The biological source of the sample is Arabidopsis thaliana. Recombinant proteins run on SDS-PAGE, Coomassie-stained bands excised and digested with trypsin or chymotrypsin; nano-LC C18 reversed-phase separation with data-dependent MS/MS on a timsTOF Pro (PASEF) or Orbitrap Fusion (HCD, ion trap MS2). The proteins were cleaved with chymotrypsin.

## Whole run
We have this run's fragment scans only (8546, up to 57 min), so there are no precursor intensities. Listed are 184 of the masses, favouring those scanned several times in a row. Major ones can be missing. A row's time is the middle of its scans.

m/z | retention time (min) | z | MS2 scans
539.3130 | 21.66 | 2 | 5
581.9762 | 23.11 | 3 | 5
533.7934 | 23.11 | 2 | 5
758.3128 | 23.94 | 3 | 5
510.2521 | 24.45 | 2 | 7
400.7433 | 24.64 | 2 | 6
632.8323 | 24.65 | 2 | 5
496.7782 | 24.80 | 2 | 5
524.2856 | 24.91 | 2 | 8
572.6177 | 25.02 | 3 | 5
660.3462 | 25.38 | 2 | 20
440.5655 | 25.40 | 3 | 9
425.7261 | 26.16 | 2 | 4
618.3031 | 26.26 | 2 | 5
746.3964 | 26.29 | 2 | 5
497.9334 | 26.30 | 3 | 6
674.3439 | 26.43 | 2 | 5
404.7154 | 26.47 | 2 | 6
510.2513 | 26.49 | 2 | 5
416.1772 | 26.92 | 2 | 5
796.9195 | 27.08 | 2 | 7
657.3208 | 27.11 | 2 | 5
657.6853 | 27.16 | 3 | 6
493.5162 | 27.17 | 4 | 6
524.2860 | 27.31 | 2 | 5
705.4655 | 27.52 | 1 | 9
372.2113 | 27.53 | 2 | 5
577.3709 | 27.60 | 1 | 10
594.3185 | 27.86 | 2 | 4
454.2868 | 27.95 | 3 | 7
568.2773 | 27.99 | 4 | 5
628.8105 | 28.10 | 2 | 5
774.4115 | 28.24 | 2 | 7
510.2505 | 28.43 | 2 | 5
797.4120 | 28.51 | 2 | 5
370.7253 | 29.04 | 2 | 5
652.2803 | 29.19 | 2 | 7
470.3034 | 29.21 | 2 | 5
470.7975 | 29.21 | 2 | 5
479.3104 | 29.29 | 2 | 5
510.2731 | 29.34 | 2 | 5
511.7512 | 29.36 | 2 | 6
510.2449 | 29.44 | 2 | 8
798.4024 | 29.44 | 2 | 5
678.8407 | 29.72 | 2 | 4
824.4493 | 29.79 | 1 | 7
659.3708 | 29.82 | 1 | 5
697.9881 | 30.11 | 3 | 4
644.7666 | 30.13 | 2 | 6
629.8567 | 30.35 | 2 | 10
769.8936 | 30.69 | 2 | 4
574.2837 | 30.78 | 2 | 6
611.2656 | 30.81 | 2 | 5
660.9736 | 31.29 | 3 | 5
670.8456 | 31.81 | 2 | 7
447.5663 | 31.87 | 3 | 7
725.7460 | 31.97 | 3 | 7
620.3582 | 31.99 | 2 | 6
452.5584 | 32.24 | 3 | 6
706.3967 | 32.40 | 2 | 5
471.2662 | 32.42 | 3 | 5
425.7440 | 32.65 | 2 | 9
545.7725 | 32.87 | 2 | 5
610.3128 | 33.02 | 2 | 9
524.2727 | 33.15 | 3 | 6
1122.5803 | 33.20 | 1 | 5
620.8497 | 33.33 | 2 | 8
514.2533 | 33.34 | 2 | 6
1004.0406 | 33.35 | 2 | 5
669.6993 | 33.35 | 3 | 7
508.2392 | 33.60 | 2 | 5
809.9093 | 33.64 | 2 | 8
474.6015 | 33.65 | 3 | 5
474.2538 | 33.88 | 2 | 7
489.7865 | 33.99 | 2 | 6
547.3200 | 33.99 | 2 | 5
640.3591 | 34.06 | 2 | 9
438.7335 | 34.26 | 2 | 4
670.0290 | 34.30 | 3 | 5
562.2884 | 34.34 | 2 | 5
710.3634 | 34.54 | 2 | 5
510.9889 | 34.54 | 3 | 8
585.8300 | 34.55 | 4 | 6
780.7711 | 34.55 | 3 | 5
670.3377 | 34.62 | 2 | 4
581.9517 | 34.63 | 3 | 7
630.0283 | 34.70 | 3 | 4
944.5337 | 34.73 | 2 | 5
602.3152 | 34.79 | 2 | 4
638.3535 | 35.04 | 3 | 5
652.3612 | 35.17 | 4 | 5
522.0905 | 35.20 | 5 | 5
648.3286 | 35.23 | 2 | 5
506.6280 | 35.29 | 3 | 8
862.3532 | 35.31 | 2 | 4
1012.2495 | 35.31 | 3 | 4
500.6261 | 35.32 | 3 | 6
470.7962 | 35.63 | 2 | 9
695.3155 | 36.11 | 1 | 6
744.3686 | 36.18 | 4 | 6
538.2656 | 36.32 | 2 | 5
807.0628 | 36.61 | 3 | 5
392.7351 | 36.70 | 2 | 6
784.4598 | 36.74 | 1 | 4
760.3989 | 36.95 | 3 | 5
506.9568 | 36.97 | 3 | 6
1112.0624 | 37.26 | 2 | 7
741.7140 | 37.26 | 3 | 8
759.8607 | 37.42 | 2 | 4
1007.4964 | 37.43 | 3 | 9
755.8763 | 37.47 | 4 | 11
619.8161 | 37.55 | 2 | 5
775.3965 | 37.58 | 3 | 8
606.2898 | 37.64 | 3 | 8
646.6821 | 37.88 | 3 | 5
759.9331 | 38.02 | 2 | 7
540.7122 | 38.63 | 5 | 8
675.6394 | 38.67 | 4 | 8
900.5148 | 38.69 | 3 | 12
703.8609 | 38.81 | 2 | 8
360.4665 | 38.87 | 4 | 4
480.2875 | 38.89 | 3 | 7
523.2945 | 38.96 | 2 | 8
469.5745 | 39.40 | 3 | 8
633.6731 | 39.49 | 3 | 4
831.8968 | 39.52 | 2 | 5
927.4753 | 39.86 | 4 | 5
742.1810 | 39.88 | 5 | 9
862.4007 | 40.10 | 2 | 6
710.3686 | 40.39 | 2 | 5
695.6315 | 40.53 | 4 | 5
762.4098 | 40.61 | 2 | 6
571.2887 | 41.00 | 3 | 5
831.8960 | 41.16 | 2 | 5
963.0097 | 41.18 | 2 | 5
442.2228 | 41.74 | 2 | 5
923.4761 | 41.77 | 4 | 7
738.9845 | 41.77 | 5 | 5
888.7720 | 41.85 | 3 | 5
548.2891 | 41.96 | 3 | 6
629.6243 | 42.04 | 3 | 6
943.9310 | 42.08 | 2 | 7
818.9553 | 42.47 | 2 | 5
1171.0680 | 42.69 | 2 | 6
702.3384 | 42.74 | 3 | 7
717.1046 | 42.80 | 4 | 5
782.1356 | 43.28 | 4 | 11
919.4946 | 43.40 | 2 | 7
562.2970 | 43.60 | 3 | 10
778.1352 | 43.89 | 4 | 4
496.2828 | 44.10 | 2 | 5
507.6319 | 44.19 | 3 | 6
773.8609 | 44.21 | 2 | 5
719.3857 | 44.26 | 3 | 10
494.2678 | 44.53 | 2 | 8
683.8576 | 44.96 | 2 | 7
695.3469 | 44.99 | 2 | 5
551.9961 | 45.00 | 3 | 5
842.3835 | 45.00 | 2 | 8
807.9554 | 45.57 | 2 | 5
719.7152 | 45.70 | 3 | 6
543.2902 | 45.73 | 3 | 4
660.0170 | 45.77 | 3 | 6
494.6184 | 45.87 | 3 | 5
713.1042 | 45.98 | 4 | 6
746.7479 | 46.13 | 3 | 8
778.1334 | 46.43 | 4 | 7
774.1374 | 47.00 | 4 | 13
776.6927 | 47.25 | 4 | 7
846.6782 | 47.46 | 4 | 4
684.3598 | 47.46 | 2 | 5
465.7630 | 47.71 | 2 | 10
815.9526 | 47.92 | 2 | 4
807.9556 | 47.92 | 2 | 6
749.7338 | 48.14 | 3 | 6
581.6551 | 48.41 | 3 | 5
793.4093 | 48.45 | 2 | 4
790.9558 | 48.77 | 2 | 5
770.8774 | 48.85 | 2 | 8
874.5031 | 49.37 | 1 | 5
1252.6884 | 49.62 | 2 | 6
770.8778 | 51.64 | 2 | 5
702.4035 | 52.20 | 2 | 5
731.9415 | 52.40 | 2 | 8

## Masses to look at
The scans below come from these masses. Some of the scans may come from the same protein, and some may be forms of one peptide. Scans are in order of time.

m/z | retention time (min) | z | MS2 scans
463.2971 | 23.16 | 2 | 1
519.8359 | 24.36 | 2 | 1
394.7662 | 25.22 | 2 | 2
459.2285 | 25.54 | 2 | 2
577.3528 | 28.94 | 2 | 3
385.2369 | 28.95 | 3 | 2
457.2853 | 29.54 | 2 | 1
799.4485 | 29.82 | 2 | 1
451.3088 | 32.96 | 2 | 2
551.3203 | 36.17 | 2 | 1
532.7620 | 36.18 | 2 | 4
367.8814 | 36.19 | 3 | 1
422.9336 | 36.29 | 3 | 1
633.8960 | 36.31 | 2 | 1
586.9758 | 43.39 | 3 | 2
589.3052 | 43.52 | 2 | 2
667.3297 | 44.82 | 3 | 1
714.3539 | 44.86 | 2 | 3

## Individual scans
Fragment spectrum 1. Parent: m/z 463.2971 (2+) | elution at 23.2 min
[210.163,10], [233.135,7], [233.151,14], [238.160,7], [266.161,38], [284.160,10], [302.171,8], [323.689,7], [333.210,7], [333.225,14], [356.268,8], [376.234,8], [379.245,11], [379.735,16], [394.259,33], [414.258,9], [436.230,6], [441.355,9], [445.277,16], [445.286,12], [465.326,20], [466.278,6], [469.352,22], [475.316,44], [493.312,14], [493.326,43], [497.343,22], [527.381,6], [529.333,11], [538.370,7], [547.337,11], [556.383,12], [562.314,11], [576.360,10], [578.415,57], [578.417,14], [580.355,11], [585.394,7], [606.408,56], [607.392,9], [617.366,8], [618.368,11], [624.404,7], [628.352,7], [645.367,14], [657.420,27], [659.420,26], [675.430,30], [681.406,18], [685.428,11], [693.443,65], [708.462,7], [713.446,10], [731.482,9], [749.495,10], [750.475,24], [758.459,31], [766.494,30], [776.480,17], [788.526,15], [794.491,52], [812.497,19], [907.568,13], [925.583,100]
Proposed peptide: HKKVISTL (99%)
From: Serine/threonine-protein phosphatase BSU1 (BSU1, Q9LR78)
Fragment annotation: 233.15 -> y2 | 238.16 -> b4-18^2+ | 266.16 -> b2 | 302.17 -> y3-18 | 356.27 -> int KKV | 394.26 -> b3 | 469.35 -> int KKVI | 475.32 -> b4-18 | 493.33 -> b4 | 578.42 -> a5 | 606.41 -> b5 | 675.43 -> b6-18 | 693.44 -> b6 | 766.49 -> a7 | 776.48 -> b7-18 | 788.53 -> y7 | 794.49 -> b7 | 925.58 -> precursor

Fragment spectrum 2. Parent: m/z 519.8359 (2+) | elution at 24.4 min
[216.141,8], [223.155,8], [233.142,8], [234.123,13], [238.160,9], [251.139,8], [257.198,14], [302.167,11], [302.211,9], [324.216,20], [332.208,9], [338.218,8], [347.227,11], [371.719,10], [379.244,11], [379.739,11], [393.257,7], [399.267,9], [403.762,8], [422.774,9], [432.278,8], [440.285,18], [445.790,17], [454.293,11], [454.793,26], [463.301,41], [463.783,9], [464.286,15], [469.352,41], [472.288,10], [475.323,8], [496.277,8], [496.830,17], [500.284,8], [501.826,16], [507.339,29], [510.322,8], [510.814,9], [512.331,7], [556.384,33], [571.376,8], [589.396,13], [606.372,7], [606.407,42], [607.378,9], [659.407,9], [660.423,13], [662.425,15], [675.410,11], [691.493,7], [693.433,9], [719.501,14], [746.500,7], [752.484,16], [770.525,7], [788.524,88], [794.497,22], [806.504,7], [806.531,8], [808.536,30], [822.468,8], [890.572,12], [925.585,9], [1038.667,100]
Relative to scan 1, the neutral mass is about 113.08 Da heavier. Shared peaks include scan 1's y7. Shifted by that mass: that scan's b2 to 379.24 (b3 here), b3 to 507.34 (b4 here), b4 to 606.41 (b5 here), b5 to 719.50 (b6 here), b6 to 806.53 (b7 here).
Proposed peptide: LHKKVISTL (99%)
From: Serine/threonine-protein phosphatase BSU1 (BSU1, Q9LR78)
Fragment annotation: 223.16 -> a2 | 233.14 -> b2-18 | 302.17 -> y3-18 | 379.24 -> b3 | 403.76 -> b7^2+ | 454.29 -> b8^2+ | 463.30 -> y8^2+ | 469.35 -> int KKVI | 507.34 -> b4 | 606.41 -> b5 | 660.42 -> y6 | 691.49 -> a6 | 719.50 -> b6 | 770.53 -> y7-18 | 788.52 -> y7 | 806.53 -> b7 | 925.59 -> y8 | 1038.67 -> precursor

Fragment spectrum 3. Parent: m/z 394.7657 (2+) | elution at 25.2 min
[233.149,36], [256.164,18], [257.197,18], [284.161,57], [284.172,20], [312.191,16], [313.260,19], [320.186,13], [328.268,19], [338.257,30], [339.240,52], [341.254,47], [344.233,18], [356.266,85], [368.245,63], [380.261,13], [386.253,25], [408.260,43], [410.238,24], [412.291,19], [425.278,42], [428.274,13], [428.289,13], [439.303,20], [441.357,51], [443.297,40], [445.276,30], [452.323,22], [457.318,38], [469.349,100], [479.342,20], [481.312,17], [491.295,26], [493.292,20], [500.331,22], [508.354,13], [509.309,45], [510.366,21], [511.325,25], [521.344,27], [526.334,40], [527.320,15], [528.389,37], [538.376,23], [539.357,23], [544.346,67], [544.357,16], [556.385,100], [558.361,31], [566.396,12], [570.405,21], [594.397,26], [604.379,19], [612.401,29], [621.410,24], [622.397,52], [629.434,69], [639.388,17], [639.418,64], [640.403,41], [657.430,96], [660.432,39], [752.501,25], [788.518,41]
Relative to scan 1, the neutral mass is about 137.06 Da lighter. The peaks in common include that scan's y2. Shifted by that mass: scan 1's b3 to 257.20 (b2 here), b4 to 356.27 (b3 here), b5 to 469.35 (b4 here), b6 to 556.39 (b5 here), b7 to 657.43 (b6 here).
Proposed peptide: KKVISTL (99%)
From: Serine/threonine-protein phosphatase BSU1 (BSU1, Q9LR78)
Fragment annotation: 233.15 -> y2 | 257.20 -> b2 | 320.19 -> y3 | 328.27 -> a3 | 338.26 -> b3-18 | 339.24 -> b3-17 | 341.25 -> int KVI | 356.27 -> b3 | 386.25 -> precursor-17^2+ | 428.29 -> int KVIS | 441.36 -> a4 | 452.32 -> b4-17 | 469.35 -> b4 | 528.39 -> a5 | 538.38 -> b5-18 | 539.36 -> b5-17 | 556.39 -> b5 | 629.43 -> a6 | 639.42 -> b6-18 | 640.40 -> b6-17 | 657.43 -> b6 | 660.43 -> y6

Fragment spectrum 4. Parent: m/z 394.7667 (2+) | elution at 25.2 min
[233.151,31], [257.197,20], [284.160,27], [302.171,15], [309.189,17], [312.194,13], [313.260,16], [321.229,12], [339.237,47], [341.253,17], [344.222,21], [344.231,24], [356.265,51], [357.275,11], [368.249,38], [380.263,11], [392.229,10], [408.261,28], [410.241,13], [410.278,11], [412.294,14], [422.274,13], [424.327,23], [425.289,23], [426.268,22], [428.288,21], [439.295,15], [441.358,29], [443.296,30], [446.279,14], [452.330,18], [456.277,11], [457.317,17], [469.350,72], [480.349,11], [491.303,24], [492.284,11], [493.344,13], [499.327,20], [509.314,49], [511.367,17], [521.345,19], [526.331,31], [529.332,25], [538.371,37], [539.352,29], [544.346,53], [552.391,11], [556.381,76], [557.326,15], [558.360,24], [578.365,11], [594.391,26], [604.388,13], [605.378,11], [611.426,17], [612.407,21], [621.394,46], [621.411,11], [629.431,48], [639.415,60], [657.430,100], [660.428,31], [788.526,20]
Same precursor as scan 3 and at about the same time. Recurring here: scan 3's b2, b3, b4, b5, b6, y2 and y6.
Proposed peptide: KKVISTL (99%)
From: Serine/threonine-protein phosphatase BSU1 (BSU1, Q9LR78)
Fragment annotation: 233.15 -> y2 | 257.20 -> b2 | 302.17 -> y3-18 | 339.24 -> b3-17 | 341.25 -> int KVI | 356.27 -> b3 | 428.29 -> int KVIS | 441.36 -> a4 | 469.35 -> b4 | 538.37 -> b5-18 | 539.35 -> b5-17 | 556.38 -> b5 | 629.43 -> a6 | 639.42 -> b6-18 | 657.43 -> b6 | 660.43 -> y6 | 788.53 -> precursor

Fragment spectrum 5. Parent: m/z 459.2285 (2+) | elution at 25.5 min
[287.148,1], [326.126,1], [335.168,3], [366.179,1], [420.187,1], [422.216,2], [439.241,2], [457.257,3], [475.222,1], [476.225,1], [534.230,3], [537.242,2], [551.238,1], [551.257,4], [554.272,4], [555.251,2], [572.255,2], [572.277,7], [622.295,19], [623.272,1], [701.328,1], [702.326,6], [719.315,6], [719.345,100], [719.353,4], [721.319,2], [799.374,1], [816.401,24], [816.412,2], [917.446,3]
Proposed peptide: TPPANRDF (99%)
From: Serine/threonine-protein phosphatase BSU1 (BSU1, Q9LR78)
Fragment annotation: 420.19 -> y3-17 | 439.24 -> int PANR | 534.23 -> y4-17 | 551.26 -> y4 | 554.27 -> int PANRD | 622.30 -> y5 | 701.33 -> y6-18 | 702.33 -> y6-17 | 719.35 -> y6 | 799.37 -> y7-17 | 816.40 -> y7 | 917.45 -> precursor

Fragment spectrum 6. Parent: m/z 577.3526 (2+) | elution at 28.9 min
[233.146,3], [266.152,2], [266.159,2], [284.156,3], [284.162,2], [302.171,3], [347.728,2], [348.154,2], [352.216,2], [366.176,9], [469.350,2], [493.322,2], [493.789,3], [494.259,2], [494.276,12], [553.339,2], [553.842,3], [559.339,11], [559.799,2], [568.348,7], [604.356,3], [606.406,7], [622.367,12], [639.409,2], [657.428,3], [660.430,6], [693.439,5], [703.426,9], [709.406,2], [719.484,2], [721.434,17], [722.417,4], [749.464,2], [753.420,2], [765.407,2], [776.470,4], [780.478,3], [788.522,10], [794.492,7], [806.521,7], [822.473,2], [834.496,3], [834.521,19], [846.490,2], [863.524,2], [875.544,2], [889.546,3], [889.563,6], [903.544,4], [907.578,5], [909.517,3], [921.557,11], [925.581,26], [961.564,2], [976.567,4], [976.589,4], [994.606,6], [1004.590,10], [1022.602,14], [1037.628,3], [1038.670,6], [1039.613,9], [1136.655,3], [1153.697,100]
Against scan 2, this peptide measures about 115.03 Da heavier. Shared peaks include scan 2's y6, y7 and y8. Shifted by that mass: scan 2's b3 to 494.28 (b4 here), b4 to 622.37 (b5 here), b5 to 721.43 (b6 here), b6 to 834.52 (b7 here), b7 to 921.56 (b8 here).
Proposed peptide: DLHKKVISTL (99%)
From: Serine/threonine-protein phosphatase BSU1 (BSU1, Q9LR78)
Fragment annotation: 233.15 -> y2 | 266.16 -> int HK | 302.17 -> y3-18 | 352.22 -> b6-18^2+ | 366.18 -> b3 | 469.35 -> int KKVI | 493.32 -> int HKKV | 494.28 -> b4 | 568.35 -> precursor-18^2+ | 604.36 -> b5-18 | 622.37 -> b5 | 660.43 -> y6 | 693.44 -> a6 | 703.43 -> b6-18 | 721.43 -> b6 | 788.52 -> y7 | 806.52 -> a7 | 834.52 -> b7 | 903.54 -> b8-18 | 907.58 -> y8-18 | 921.56 -> b8 | 925.58 -> y8 | 994.61 -> a9 | 1004.59 -> b9-18 | 1022.60 -> b9 | 1038.67 -> y9 | 1153.70 -> precursor

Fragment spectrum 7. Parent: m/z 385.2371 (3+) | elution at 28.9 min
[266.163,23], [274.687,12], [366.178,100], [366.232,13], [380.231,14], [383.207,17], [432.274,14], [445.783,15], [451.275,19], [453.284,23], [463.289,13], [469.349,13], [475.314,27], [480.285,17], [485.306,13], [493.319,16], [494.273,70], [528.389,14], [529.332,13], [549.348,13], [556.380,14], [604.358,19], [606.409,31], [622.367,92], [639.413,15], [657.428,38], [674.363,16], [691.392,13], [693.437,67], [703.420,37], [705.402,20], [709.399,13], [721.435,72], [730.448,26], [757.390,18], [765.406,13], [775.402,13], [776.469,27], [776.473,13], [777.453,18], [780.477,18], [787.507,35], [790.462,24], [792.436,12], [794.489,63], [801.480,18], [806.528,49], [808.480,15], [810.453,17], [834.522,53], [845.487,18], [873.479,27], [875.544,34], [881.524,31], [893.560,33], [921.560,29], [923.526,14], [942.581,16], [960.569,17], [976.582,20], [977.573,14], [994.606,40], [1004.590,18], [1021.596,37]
The same neutral mass as scan 6, at another charge and at about the same time. The peaks in common include that scan's b3, b4, b5, b6, b7 and b8.
Proposed peptide: DLHKKVISTL (99%)
From: Serine/threonine-protein phosphatase BSU1 (BSU1, Q9LR78)
Fragment annotation: 366.18 -> b3 | 463.29 -> y8^2+ | 469.35 -> int KKVI | 494.27 -> b4 | 604.36 -> b5-18 | 622.37 -> b5 | 693.44 -> a6 | 703.42 -> b6-18 | 721.44 -> b6 | 806.53 -> a7 | 834.52 -> b7 | 893.56 -> a8 | 921.56 -> b8 | 1004.59 -> b9-18

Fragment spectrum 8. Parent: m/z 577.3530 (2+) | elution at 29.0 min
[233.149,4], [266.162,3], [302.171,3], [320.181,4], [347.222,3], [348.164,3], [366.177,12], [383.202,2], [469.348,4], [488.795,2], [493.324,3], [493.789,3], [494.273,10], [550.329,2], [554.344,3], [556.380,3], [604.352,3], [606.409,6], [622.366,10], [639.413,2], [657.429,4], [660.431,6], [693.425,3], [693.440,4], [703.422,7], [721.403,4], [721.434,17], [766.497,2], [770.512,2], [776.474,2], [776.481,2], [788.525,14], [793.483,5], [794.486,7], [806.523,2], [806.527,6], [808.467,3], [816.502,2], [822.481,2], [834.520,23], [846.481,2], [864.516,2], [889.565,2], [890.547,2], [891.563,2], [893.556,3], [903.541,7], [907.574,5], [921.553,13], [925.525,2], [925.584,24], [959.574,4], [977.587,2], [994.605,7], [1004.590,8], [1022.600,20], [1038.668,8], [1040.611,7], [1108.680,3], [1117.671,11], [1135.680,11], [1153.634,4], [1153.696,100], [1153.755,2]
The same precursor as scan 6 and at about the same time. The peaks in common include scan 6's b7, b8, b9, y2, y6, y7, y8 and y9.
Proposed peptide: DLHKKVISTL (99%)
From: Serine/threonine-protein phosphatase BSU1 (BSU1, Q9LR78)
Fragment annotation: 233.15 -> y2 | 266.16 -> int HK | 302.17 -> y3-18 | 320.18 -> y3 | 348.16 -> b3-18 | 366.18 -> b3 | 469.35 -> int KKVI | 493.32 -> int HKKV | 494.27 -> b4 | 604.35 -> b5-18 | 622.37 -> b5 | 660.43 -> y6 | 693.44 -> a6 | 703.42 -> b6-18 | 721.43 -> b6 | 770.51 -> y7-18 | 788.53 -> y7 | 806.53 -> a7 | 816.50 -> b7-18 | 834.52 -> b7 | 893.56 -> a8 | 903.54 -> b8-18 | 907.57 -> y8-18 | 921.55 -> b8 | 925.58 -> y8 | 994.61 -> a9 | 1004.59 -> b9-18 | 1022.60 -> b9 | 1038.67 -> y9 | 1153.70 -> precursor

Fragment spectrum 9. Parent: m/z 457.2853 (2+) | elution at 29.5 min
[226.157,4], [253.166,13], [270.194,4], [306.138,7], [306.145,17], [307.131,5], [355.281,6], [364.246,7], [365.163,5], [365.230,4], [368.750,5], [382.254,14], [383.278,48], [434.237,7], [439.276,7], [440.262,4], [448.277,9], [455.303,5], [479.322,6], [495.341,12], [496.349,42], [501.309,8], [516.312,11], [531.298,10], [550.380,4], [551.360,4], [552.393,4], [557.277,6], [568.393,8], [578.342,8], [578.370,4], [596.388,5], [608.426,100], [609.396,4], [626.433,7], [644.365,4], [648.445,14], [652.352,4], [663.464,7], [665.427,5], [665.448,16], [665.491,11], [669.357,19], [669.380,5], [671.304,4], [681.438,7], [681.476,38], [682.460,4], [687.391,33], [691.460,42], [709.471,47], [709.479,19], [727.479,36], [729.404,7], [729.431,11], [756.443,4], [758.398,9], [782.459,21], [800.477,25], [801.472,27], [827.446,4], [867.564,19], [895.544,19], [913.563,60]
Proposed peptide: LLRPKTW (99%)
From: Serine/threonine-protein phosphatase BSU1 (BSU1, Q9LR78)
Fragment annotation: 306.15 -> y2 | 355.28 -> a3 | 382.25 -> int RPK | 383.28 -> b3 | 434.24 -> y3 | 448.28 -> precursor-18^2+ | 495.34 -> int LRPK | 531.30 -> y4 | 608.43 -> b5 | 669.38 -> y5-18 | 681.48 -> a6 | 687.39 -> y5 | 691.46 -> b6-18 | 709.47 -> b6 | 782.46 -> y6-18 | 800.48 -> y6 | 913.56 -> precursor

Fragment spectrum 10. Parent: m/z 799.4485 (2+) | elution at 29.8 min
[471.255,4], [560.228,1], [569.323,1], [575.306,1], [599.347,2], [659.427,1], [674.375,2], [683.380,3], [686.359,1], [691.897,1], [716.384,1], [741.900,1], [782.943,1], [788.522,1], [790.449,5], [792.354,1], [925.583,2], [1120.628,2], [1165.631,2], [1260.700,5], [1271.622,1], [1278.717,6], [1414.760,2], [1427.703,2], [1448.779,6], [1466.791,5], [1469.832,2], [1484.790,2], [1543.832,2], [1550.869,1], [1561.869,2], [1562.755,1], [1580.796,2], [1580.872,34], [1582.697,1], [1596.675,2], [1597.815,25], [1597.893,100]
Against scan 8, the neutral mass is about 444.19 Da heavier. Recurring here: that scan's y7 and y8. Shifted by that mass: that scan's b6 to 1165.63 (b10 here), b7 to 1278.72 (b11 here), b9 to 1466.79 (b13 here).
Proposed peptide: QSTQDLHKKVISTL (99%)
From: Serine/threonine-protein phosphatase BSU1 (BSU1, Q9LR78)
Fragment annotation: 560.23 -> b5 | 674.38 -> b12-18^2+ | 683.38 -> b12^2+ | 691.90 -> y12^2+ | 788.52 -> y7 | 790.45 -> precursor-18^2+ | 792.35 -> b7-18 | 925.58 -> y8 | 1165.63 -> b10 | 1260.70 -> b11-18 | 1278.72 -> b11 | 1448.78 -> b13-18 | 1466.79 -> b13 | 1469.83 -> y13 | 1597.89 -> precursor

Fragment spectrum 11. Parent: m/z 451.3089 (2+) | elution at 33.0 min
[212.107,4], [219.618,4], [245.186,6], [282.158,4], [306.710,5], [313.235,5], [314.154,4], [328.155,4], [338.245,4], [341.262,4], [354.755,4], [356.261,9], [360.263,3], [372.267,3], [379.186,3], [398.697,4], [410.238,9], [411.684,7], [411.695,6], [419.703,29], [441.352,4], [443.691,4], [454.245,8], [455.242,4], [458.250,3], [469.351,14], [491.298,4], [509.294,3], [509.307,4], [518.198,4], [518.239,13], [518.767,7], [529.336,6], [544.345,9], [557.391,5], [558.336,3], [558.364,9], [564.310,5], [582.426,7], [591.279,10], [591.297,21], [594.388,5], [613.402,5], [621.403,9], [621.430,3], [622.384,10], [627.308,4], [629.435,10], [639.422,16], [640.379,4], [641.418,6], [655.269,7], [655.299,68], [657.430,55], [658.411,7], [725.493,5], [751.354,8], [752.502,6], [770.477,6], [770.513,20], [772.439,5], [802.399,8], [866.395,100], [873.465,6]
Proposed peptide: KKVISTLL (98%)
From: Serine/threonine-protein phosphatase BSU1 (BSU1, Q9LR78)
Fragment annotation: 245.19 -> y2 | 441.35 -> a4 | 469.35 -> b4 | 629.44 -> a6 | 639.42 -> b6-18 | 657.43 -> b6 | 752.50 -> b7-18 | 770.51 -> b7

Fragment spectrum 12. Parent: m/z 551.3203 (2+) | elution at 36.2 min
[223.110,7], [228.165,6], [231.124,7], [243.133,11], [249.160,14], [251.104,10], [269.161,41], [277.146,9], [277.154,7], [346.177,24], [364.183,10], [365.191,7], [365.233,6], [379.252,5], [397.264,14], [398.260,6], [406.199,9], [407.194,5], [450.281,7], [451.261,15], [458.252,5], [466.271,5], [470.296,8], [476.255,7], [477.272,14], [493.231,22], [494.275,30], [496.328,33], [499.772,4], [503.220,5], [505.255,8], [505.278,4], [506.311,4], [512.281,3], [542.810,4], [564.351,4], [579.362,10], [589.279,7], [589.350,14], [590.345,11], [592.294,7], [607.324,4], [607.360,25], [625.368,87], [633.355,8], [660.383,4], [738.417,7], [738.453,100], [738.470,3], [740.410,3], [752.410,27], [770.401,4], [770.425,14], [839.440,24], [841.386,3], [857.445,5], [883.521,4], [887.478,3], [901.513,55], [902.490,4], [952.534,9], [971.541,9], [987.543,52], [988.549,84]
Proposed peptide: LSYLEVKHL (99%)
From: Serine/threonine-protein phosphatase BSU1 (BSU1, Q9LR78)
Fragment annotation: 223.11 -> int SY-28 | 243.13 -> int LE | 249.16 -> int YL-28 | 251.10 -> int SY | 269.16 -> y2 | 277.15 -> int YL | 346.18 -> b3-18 | 364.18 -> b3 | 365.23 -> int VKH | 406.20 -> int YLE | 451.26 -> y7^2+ | 470.30 -> int LEVK | 477.27 -> b4 | 493.23 -> int SYLE | 494.28 -> int EVKH | 496.33 -> y4 | 542.81 -> precursor-17^2+ | 607.36 -> y5-18 | 625.37 -> y5 | 738.45 -> y6 | 901.51 -> y7 | 952.53 -> b8-18 | 988.55 -> y8

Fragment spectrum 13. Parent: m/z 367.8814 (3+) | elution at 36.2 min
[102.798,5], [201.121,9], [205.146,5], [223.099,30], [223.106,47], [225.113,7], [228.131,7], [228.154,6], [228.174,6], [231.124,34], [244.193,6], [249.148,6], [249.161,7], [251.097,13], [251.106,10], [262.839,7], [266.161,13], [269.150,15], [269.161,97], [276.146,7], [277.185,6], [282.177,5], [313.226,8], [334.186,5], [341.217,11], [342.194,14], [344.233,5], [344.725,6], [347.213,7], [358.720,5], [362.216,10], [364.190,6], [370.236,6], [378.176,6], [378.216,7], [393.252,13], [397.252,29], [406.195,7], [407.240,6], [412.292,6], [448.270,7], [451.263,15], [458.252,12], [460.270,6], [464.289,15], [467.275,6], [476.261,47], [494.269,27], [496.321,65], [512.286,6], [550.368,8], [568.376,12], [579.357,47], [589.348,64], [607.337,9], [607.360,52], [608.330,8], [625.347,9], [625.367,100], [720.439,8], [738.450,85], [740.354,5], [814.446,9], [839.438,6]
Same neutral mass as scan 12, at another charge and at about the same time. The peaks in common include that scan's b3, y2, y4, y5, y6 and y7^2+.
Proposed peptide: LSYLEVKHL (99%)
From: Serine/threonine-protein phosphatase BSU1 (BSU1, Q9LR78)
Fragment annotation: 201.12 -> b2 | 266.16 -> int KH | 269.16 -> y2 | 364.19 -> b3 | 397.25 -> y3 | 406.20 -> int YLE | 451.26 -> y7^2+ | 494.27 -> int EVKH | 496.32 -> y4 | 607.36 -> y5-18 | 608.33 -> y5-17 | 625.37 -> y5 | 720.44 -> y6-18 | 738.45 -> y6

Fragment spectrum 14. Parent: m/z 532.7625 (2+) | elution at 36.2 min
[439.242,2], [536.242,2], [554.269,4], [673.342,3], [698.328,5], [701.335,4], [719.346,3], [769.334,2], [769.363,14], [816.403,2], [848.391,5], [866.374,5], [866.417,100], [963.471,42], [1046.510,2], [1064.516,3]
Compared with scan 5, the neutral mass is about 147.07 Da heavier. Shifted by that mass: that scan's y4 to 698.33 (y5 here), y5 to 769.36 (y6 here), y6 to 866.42 (y7 here), y7 to 963.47 (y8 here).
Proposed peptide: TPPANRDFF (99%)
From: Serine/threonine-protein phosphatase BSU1 (BSU1, Q9LR78)
Fragment annotation: 439.24 -> int PANR | 554.27 -> int PANRD | 698.33 -> y5 | 701.34 -> int PANRDF | 769.36 -> y6 | 848.39 -> y7-18 | 866.42 -> y7 | 963.47 -> y8 | 1064.52 -> precursor

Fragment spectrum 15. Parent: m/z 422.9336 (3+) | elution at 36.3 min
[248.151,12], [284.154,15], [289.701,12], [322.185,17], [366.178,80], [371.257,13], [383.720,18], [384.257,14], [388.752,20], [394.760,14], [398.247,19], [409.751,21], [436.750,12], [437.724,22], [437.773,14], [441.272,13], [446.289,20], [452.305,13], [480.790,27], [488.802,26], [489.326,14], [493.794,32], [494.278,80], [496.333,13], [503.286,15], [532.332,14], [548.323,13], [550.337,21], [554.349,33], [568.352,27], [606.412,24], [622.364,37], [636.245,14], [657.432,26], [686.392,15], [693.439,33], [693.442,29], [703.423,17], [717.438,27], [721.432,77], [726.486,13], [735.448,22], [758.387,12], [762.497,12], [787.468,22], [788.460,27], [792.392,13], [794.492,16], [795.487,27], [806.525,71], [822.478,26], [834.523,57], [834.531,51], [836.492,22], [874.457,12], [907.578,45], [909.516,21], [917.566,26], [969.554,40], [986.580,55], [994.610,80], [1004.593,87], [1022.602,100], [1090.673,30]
Compared with scan 8, this peptide measures about 113.09 Da heavier. Recurring here: scan 8's b3, b4, b5, b6, b7 and b9.
Proposed peptide: DLHKKVISTLL (99%)
From: Serine/threonine-protein phosphatase BSU1 (BSU1, Q9LR78)
Fragment annotation: 366.18 -> b3 | 494.28 -> b4 | 503.29 -> b9-17^2+ | 568.35 -> b10^2+ | 622.36 -> b5 | 693.44 -> a6 | 703.42 -> b6-18 | 721.43 -> b6 | 806.53 -> a7 | 834.52 -> b7 | 994.61 -> a9 | 1004.59 -> b9-18 | 1022.60 -> b9

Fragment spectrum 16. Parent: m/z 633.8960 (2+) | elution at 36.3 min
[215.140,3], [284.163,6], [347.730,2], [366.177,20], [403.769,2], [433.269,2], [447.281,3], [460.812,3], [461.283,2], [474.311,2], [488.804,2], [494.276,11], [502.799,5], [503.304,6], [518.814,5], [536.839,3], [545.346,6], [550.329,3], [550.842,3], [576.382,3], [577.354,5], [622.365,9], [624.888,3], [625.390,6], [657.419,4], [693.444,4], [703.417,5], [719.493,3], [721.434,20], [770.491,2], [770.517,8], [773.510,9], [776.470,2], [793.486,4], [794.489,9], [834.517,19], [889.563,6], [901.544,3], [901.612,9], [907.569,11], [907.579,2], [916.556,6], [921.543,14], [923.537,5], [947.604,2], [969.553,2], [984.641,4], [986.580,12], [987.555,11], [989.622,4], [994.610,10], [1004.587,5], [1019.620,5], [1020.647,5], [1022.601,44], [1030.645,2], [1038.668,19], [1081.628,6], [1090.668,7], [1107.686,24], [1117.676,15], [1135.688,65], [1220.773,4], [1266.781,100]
The same neutral mass as scan 15, in a different charge state and at about the same time. The peaks in common include that scan's b3, b4, b5, b6, b7 and b9.
Proposed peptide: DLHKKVISTLL (99%)
From: Serine/threonine-protein phosphatase BSU1 (BSU1, Q9LR78)
Fragment annotation: 215.14 -> int TL | 366.18 -> b3 | 433.27 -> y4 | 461.28 -> b8^2+ | 494.28 -> b4 | 502.80 -> b9-18^2+ | 576.38 -> y10^2+ | 622.37 -> b5 | 624.89 -> precursor-18^2+ | 625.39 -> precursor-17^2+ | 693.44 -> a6 | 703.42 -> b6-18 | 721.43 -> b6 | 773.51 -> y7 | 834.52 -> b7 | 901.61 -> y8 | 921.54 -> b8 | 994.61 -> a9 | 1004.59 -> b9-18 | 1020.65 -> y9-18 | 1022.60 -> b9 | 1038.67 -> y9 | 1107.69 -> a10 | 1117.68 -> b10-18 | 1135.69 -> b10 | 1266.78 -> precursor

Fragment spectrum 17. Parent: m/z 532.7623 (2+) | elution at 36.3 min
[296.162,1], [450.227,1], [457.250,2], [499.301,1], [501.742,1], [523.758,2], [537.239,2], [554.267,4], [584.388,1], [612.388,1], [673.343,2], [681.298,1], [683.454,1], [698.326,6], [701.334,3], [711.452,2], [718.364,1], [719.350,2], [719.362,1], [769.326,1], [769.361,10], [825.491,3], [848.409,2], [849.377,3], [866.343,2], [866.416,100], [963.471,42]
The same precursor as scan 14 and at about the same time. The peaks in common include scan 14's y5, y6, y7 and y8.
Proposed peptide: TPPANRDFF (99%)
From: Serine/threonine-protein phosphatase BSU1 (BSU1, Q9LR78)
Fragment annotation: 296.16 -> b3 | 450.23 -> b8^2+ | 523.76 -> precursor-18^2+ | 554.27 -> int PANRD | 681.30 -> y5-17 | 698.33 -> y5 | 701.33 -> int PANRDF | 769.36 -> y6 | 848.41 -> y7-18 | 866.42 -> y7 | 963.47 -> y8

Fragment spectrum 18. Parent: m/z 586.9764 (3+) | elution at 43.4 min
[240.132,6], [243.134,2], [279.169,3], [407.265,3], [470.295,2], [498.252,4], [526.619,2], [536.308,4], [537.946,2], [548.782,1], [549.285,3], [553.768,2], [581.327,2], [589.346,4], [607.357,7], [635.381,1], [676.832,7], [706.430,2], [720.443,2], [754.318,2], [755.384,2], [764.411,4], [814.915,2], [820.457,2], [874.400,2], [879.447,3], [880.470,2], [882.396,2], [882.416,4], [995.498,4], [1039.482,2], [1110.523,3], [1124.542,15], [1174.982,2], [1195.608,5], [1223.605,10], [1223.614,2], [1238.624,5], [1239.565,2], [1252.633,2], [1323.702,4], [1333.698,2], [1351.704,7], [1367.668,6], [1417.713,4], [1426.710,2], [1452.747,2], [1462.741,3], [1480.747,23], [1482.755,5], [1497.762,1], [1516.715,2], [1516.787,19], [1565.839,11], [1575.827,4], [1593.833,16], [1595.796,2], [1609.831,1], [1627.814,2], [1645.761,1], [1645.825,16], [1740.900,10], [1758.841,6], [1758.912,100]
Proposed peptide: LEVKHLC[Carbamidomethyl]DEVEKIF (99%)
From: Serine/threonine-protein phosphatase BSU1 (BSU1, Q9LR78)
Fragment annotation: 243.13 -> b2 | 279.17 -> y2 | 407.27 -> y3 | 470.30 -> b4 | 498.25 -> b8^2+ | 536.31 -> y4 | 553.77 -> b9-18^2+ | 589.35 -> b5-18 | 607.36 -> b5 | 635.38 -> y5 | 676.83 -> b11^2+ | 720.44 -> b6 | 879.45 -> y7 | 880.47 -> b7 | 995.50 -> b8 | 1039.48 -> y8 | 1124.54 -> b9 | 1195.61 -> a10 | 1223.61 -> b10 | 1417.71 -> y11 | 1452.75 -> a12 | 1462.74 -> b12-18 | 1480.75 -> b12 | 1516.79 -> y12 | 1565.84 -> a13 | 1575.83 -> b13-18 | 1593.83 -> b13 | 1627.81 -> y13-18 | 1645.83 -> y13 | 1758.91 -> precursor

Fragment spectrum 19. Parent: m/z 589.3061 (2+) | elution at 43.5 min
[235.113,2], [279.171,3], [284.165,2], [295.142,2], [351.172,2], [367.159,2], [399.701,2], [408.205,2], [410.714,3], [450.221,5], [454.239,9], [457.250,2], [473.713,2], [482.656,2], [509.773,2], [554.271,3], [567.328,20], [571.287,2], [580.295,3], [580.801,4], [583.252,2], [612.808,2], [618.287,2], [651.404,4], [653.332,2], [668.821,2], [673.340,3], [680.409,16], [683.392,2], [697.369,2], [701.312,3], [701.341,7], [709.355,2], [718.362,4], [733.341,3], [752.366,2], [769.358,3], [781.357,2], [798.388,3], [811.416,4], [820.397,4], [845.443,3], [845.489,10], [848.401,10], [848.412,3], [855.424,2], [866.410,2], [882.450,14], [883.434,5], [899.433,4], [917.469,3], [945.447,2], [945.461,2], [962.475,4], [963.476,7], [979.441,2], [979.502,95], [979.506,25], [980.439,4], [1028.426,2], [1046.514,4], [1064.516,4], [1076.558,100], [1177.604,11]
Compared with scan 14, the neutral mass is about 113.09 Da heavier. Moved by the same mass: scan 14's y5 to 811.42 (y6 here), y6 to 882.45 (y7 here), y7 to 979.50 (y8 here), y8 to 1076.56 (y9 here).
Proposed peptide: TPPANRDFFL (99%)
From: Serine/threonine-protein phosphatase BSU1 (BSU1, Q9LR78)
Fragment annotation: 279.17 -> y2 | 450.22 -> b8^2+ | 554.27 -> int PANRD | 580.30 -> precursor-18^2+ | 580.80 -> precursor-17^2+ | 697.37 -> y5 | 701.34 -> int PANRDF | 752.37 -> b7 | 811.42 -> y6 | 882.45 -> y7 | 899.43 -> b8 | 962.48 -> y8-17 | 979.50 -> y8 | 1046.51 -> b9 | 1076.56 -> y9 | 1177.60 -> precursor

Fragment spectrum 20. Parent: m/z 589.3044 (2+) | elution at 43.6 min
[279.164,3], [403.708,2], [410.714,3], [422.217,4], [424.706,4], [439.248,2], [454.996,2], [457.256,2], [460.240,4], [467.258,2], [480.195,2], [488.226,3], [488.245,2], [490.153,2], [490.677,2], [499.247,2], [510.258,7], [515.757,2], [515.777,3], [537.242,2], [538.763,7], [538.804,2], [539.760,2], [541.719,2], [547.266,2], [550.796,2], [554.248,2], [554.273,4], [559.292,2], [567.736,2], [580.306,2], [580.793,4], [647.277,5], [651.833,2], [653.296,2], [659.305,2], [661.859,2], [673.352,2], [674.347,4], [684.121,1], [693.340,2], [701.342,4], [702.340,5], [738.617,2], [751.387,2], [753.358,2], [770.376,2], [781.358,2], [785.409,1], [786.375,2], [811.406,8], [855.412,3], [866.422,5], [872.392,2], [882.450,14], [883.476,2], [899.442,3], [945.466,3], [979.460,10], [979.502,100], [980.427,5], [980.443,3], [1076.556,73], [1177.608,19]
The same precursor as scan 19 and at about the same time. Shared peaks include scan 19's b8, y6, y7, y8 and y9.
Proposed peptide: TPPANRDFFL (98%)
From: Serine/threonine-protein phosphatase BSU1 (BSU1, Q9LR78)
Fragment annotation: 554.27 -> int PANRD | 580.31 -> precursor-18^2+ | 580.79 -> precursor-17^2+ | 701.34 -> int PANRDF | 811.41 -> y6 | 882.45 -> y7 | 899.44 -> b8 | 979.50 -> y8 | 1076.56 -> y9 | 1177.61 -> precursor

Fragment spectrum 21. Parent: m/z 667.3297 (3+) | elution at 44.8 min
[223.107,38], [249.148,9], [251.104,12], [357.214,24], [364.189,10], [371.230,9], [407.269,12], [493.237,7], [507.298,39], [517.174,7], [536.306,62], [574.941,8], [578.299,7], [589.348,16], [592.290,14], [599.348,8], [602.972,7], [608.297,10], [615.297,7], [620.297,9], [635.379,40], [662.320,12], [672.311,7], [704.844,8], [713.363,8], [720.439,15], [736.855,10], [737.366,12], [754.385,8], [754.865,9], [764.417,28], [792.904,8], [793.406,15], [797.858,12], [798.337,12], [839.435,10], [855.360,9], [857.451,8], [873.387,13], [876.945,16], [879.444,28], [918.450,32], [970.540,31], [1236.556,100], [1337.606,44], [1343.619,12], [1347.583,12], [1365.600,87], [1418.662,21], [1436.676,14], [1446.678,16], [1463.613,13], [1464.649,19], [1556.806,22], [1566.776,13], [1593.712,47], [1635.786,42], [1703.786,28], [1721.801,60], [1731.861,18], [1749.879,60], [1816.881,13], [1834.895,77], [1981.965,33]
Against scan 18, the neutral mass is about 241.06 Da heavier. The peaks in common include scan 18's y3, y4, y5 and y7. Moved by the same mass: that scan's b8 to 1236.56 (b10 here), b9 to 1365.60 (b11 here), b10 to 1464.65 (b12 here), b12 to 1721.80 (b14 here), b13 to 1834.90 (b15 here).
Proposed peptide: SYLEVKHLC[Trioxidation]DEVEKIF (90%)
From: Serine/threonine-protein phosphatase BSU1 (BSU1, Q9LR78)
Fragment annotation: 223.11 -> a2 | 251.10 -> b2 | 357.21 -> int EVK | 364.19 -> b3 | 371.23 -> int EKI | 407.27 -> y3 | 493.24 -> b4 | 517.17 -> int HLC[Trioxidation]D | 536.31 -> y4 | 592.29 -> b5 | 635.38 -> y5 | 704.84 -> y11^2+ | 754.39 -> y12^2+ | 764.42 -> y6 | 839.44 -> b7-18 | 857.45 -> b7 | 879.44 -> y7 | 970.54 -> b8 | 1236.56 -> b10 | 1337.61 -> a11 | 1347.58 -> b11-18 | 1365.60 -> b11 | 1436.68 -> a12 | 1446.68 -> b12-18 | 1464.65 -> b12 | 1593.71 -> b13 | 1703.79 -> b14-18 | 1721.80 -> b14 | 1731.86 -> y14-18 | 1749.88 -> y14 | 1816.88 -> b15-18 | 1834.90 -> b15

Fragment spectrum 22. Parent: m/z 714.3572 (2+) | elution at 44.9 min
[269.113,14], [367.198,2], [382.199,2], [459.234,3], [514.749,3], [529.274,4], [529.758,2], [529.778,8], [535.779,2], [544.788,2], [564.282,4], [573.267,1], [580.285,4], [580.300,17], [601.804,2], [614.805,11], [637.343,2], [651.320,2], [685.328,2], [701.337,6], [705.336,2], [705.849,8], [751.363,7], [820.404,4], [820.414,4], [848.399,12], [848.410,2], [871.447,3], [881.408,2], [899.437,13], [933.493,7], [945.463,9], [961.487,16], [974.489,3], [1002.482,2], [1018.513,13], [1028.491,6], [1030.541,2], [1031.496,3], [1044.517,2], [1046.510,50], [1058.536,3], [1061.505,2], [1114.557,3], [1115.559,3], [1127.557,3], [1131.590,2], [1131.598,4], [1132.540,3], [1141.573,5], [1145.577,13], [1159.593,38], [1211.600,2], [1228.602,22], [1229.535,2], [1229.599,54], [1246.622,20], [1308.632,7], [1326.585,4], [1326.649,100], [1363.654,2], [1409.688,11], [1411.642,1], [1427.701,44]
Against scan 19, the neutral mass is about 250.10 Da heavier. The peaks in common include scan 19's b8 and b9. Shifted by that mass: that scan's y6 to 1061.51 (y8 here), y7 to 1132.54 (y9 here), y8 to 1229.60 (y10 here), y9 to 1326.65 (y11 here).
Proposed peptide: TPPANRDFFLSY (99%)
From: Serine/threonine-protein phosphatase BSU1 (BSU1, Q9LR78)
Fragment annotation: 269.11 -> y2 | 367.20 -> b4 | 382.20 -> y3 | 514.75 -> b9-18^2+ | 580.30 -> b10^2+ | 614.81 -> b11-18^2+ | 637.34 -> b6 | 651.32 -> int PPANRD | 701.34 -> int PANRDF | 871.45 -> a8 | 899.44 -> b8 | 1018.51 -> a9 | 1028.49 -> b9-18 | 1046.51 -> b9 | 1061.51 -> y8 | 1131.60 -> a10 | 1132.54 -> y9 | 1141.57 -> b10-18 | 1159.59 -> b10 | 1211.60 -> y10-18 | 1228.60 -> b11-18 | 1229.60 -> y10 | 1246.62 -> b11 | 1308.63 -> y11-18 | 1326.65 -> y11 | 1427.70 -> precursor

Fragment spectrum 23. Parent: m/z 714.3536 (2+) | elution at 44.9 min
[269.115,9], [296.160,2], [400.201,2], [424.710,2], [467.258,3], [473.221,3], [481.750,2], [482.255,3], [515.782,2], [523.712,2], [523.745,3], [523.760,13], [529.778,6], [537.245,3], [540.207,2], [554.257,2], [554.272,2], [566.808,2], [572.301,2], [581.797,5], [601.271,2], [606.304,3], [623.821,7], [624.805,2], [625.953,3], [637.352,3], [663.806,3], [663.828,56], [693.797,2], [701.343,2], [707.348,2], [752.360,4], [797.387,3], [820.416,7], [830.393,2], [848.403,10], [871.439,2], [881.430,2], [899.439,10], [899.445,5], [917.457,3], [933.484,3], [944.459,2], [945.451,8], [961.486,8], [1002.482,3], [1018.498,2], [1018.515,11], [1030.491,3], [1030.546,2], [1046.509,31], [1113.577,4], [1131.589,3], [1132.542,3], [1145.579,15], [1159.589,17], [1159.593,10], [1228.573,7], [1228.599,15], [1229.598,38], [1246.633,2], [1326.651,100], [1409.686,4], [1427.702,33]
The same precursor as scan 22 and at about the same time. Recurring here: scan 22's b8, b9, b10, b11, y2, y9, y10 and y11.
Proposed peptide: TPPANRDFFLSY (99%)
From: Serine/threonine-protein phosphatase BSU1 (BSU1, Q9LR78)
Fragment annotation: 269.12 -> y2 | 296.16 -> b3 | 523.76 -> b9^2+ | 554.27 -> int PANRD | 606.30 -> y10-18^2+ | 623.82 -> b11^2+ | 637.35 -> b6 | 663.83 -> y11^2+ | 701.34 -> int PANRDF | 752.36 -> b7 | 871.44 -> a8 | 881.43 -> b8-18 | 899.44 -> b8 | 1018.52 -> a9 | 1046.51 -> b9 | 1132.54 -> y9 | 1159.59 -> b10 | 1228.60 -> b11-18 | 1229.60 -> y10 | 1246.63 -> b11 | 1326.65 -> y11 | 1427.70 -> precursor

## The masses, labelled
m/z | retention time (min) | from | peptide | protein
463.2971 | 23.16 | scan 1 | HKKVISTL | BSU1
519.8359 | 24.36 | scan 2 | LHKKVISTL | BSU1
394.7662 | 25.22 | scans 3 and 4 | KKVISTL | BSU1
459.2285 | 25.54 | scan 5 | TPPANRDF | BSU1
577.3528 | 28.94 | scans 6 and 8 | DLHKKVISTL | BSU1
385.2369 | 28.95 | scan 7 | DLHKKVISTL | BSU1
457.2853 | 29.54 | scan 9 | LLRPKTW | BSU1
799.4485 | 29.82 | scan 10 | QSTQDLHKKVISTL | BSU1
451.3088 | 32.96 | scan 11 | KKVISTLL | BSU1
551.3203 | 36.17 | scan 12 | LSYLEVKHL | BSU1
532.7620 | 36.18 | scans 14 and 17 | TPPANRDFF | BSU1
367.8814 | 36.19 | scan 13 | LSYLEVKHL | BSU1
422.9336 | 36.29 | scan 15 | DLHKKVISTLL | BSU1
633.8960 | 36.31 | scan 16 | DLHKKVISTLL | BSU1
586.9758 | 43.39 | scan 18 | LEVKHLC[Carbamidomethyl]DEVEKIF | BSU1
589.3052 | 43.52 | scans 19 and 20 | TPPANRDFFL | BSU1
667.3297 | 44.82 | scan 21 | SYLEVKHLC[Trioxidation]DEVEKIF | BSU1
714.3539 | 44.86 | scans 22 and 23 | TPPANRDFFLSY | BSU1

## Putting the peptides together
- Scans 1, 2, 3, 4, 5, 6, 7, 8, 9, 10, 11, 12, 13, 14, 15, 16, 17, 18, 19, 20, 21, 22 and 23: 15 peptides of Serine/threonine-protein phosphatase BSU1 (BSU1, Q9LR78). These scans cover residues 447-492 of its 793 residues.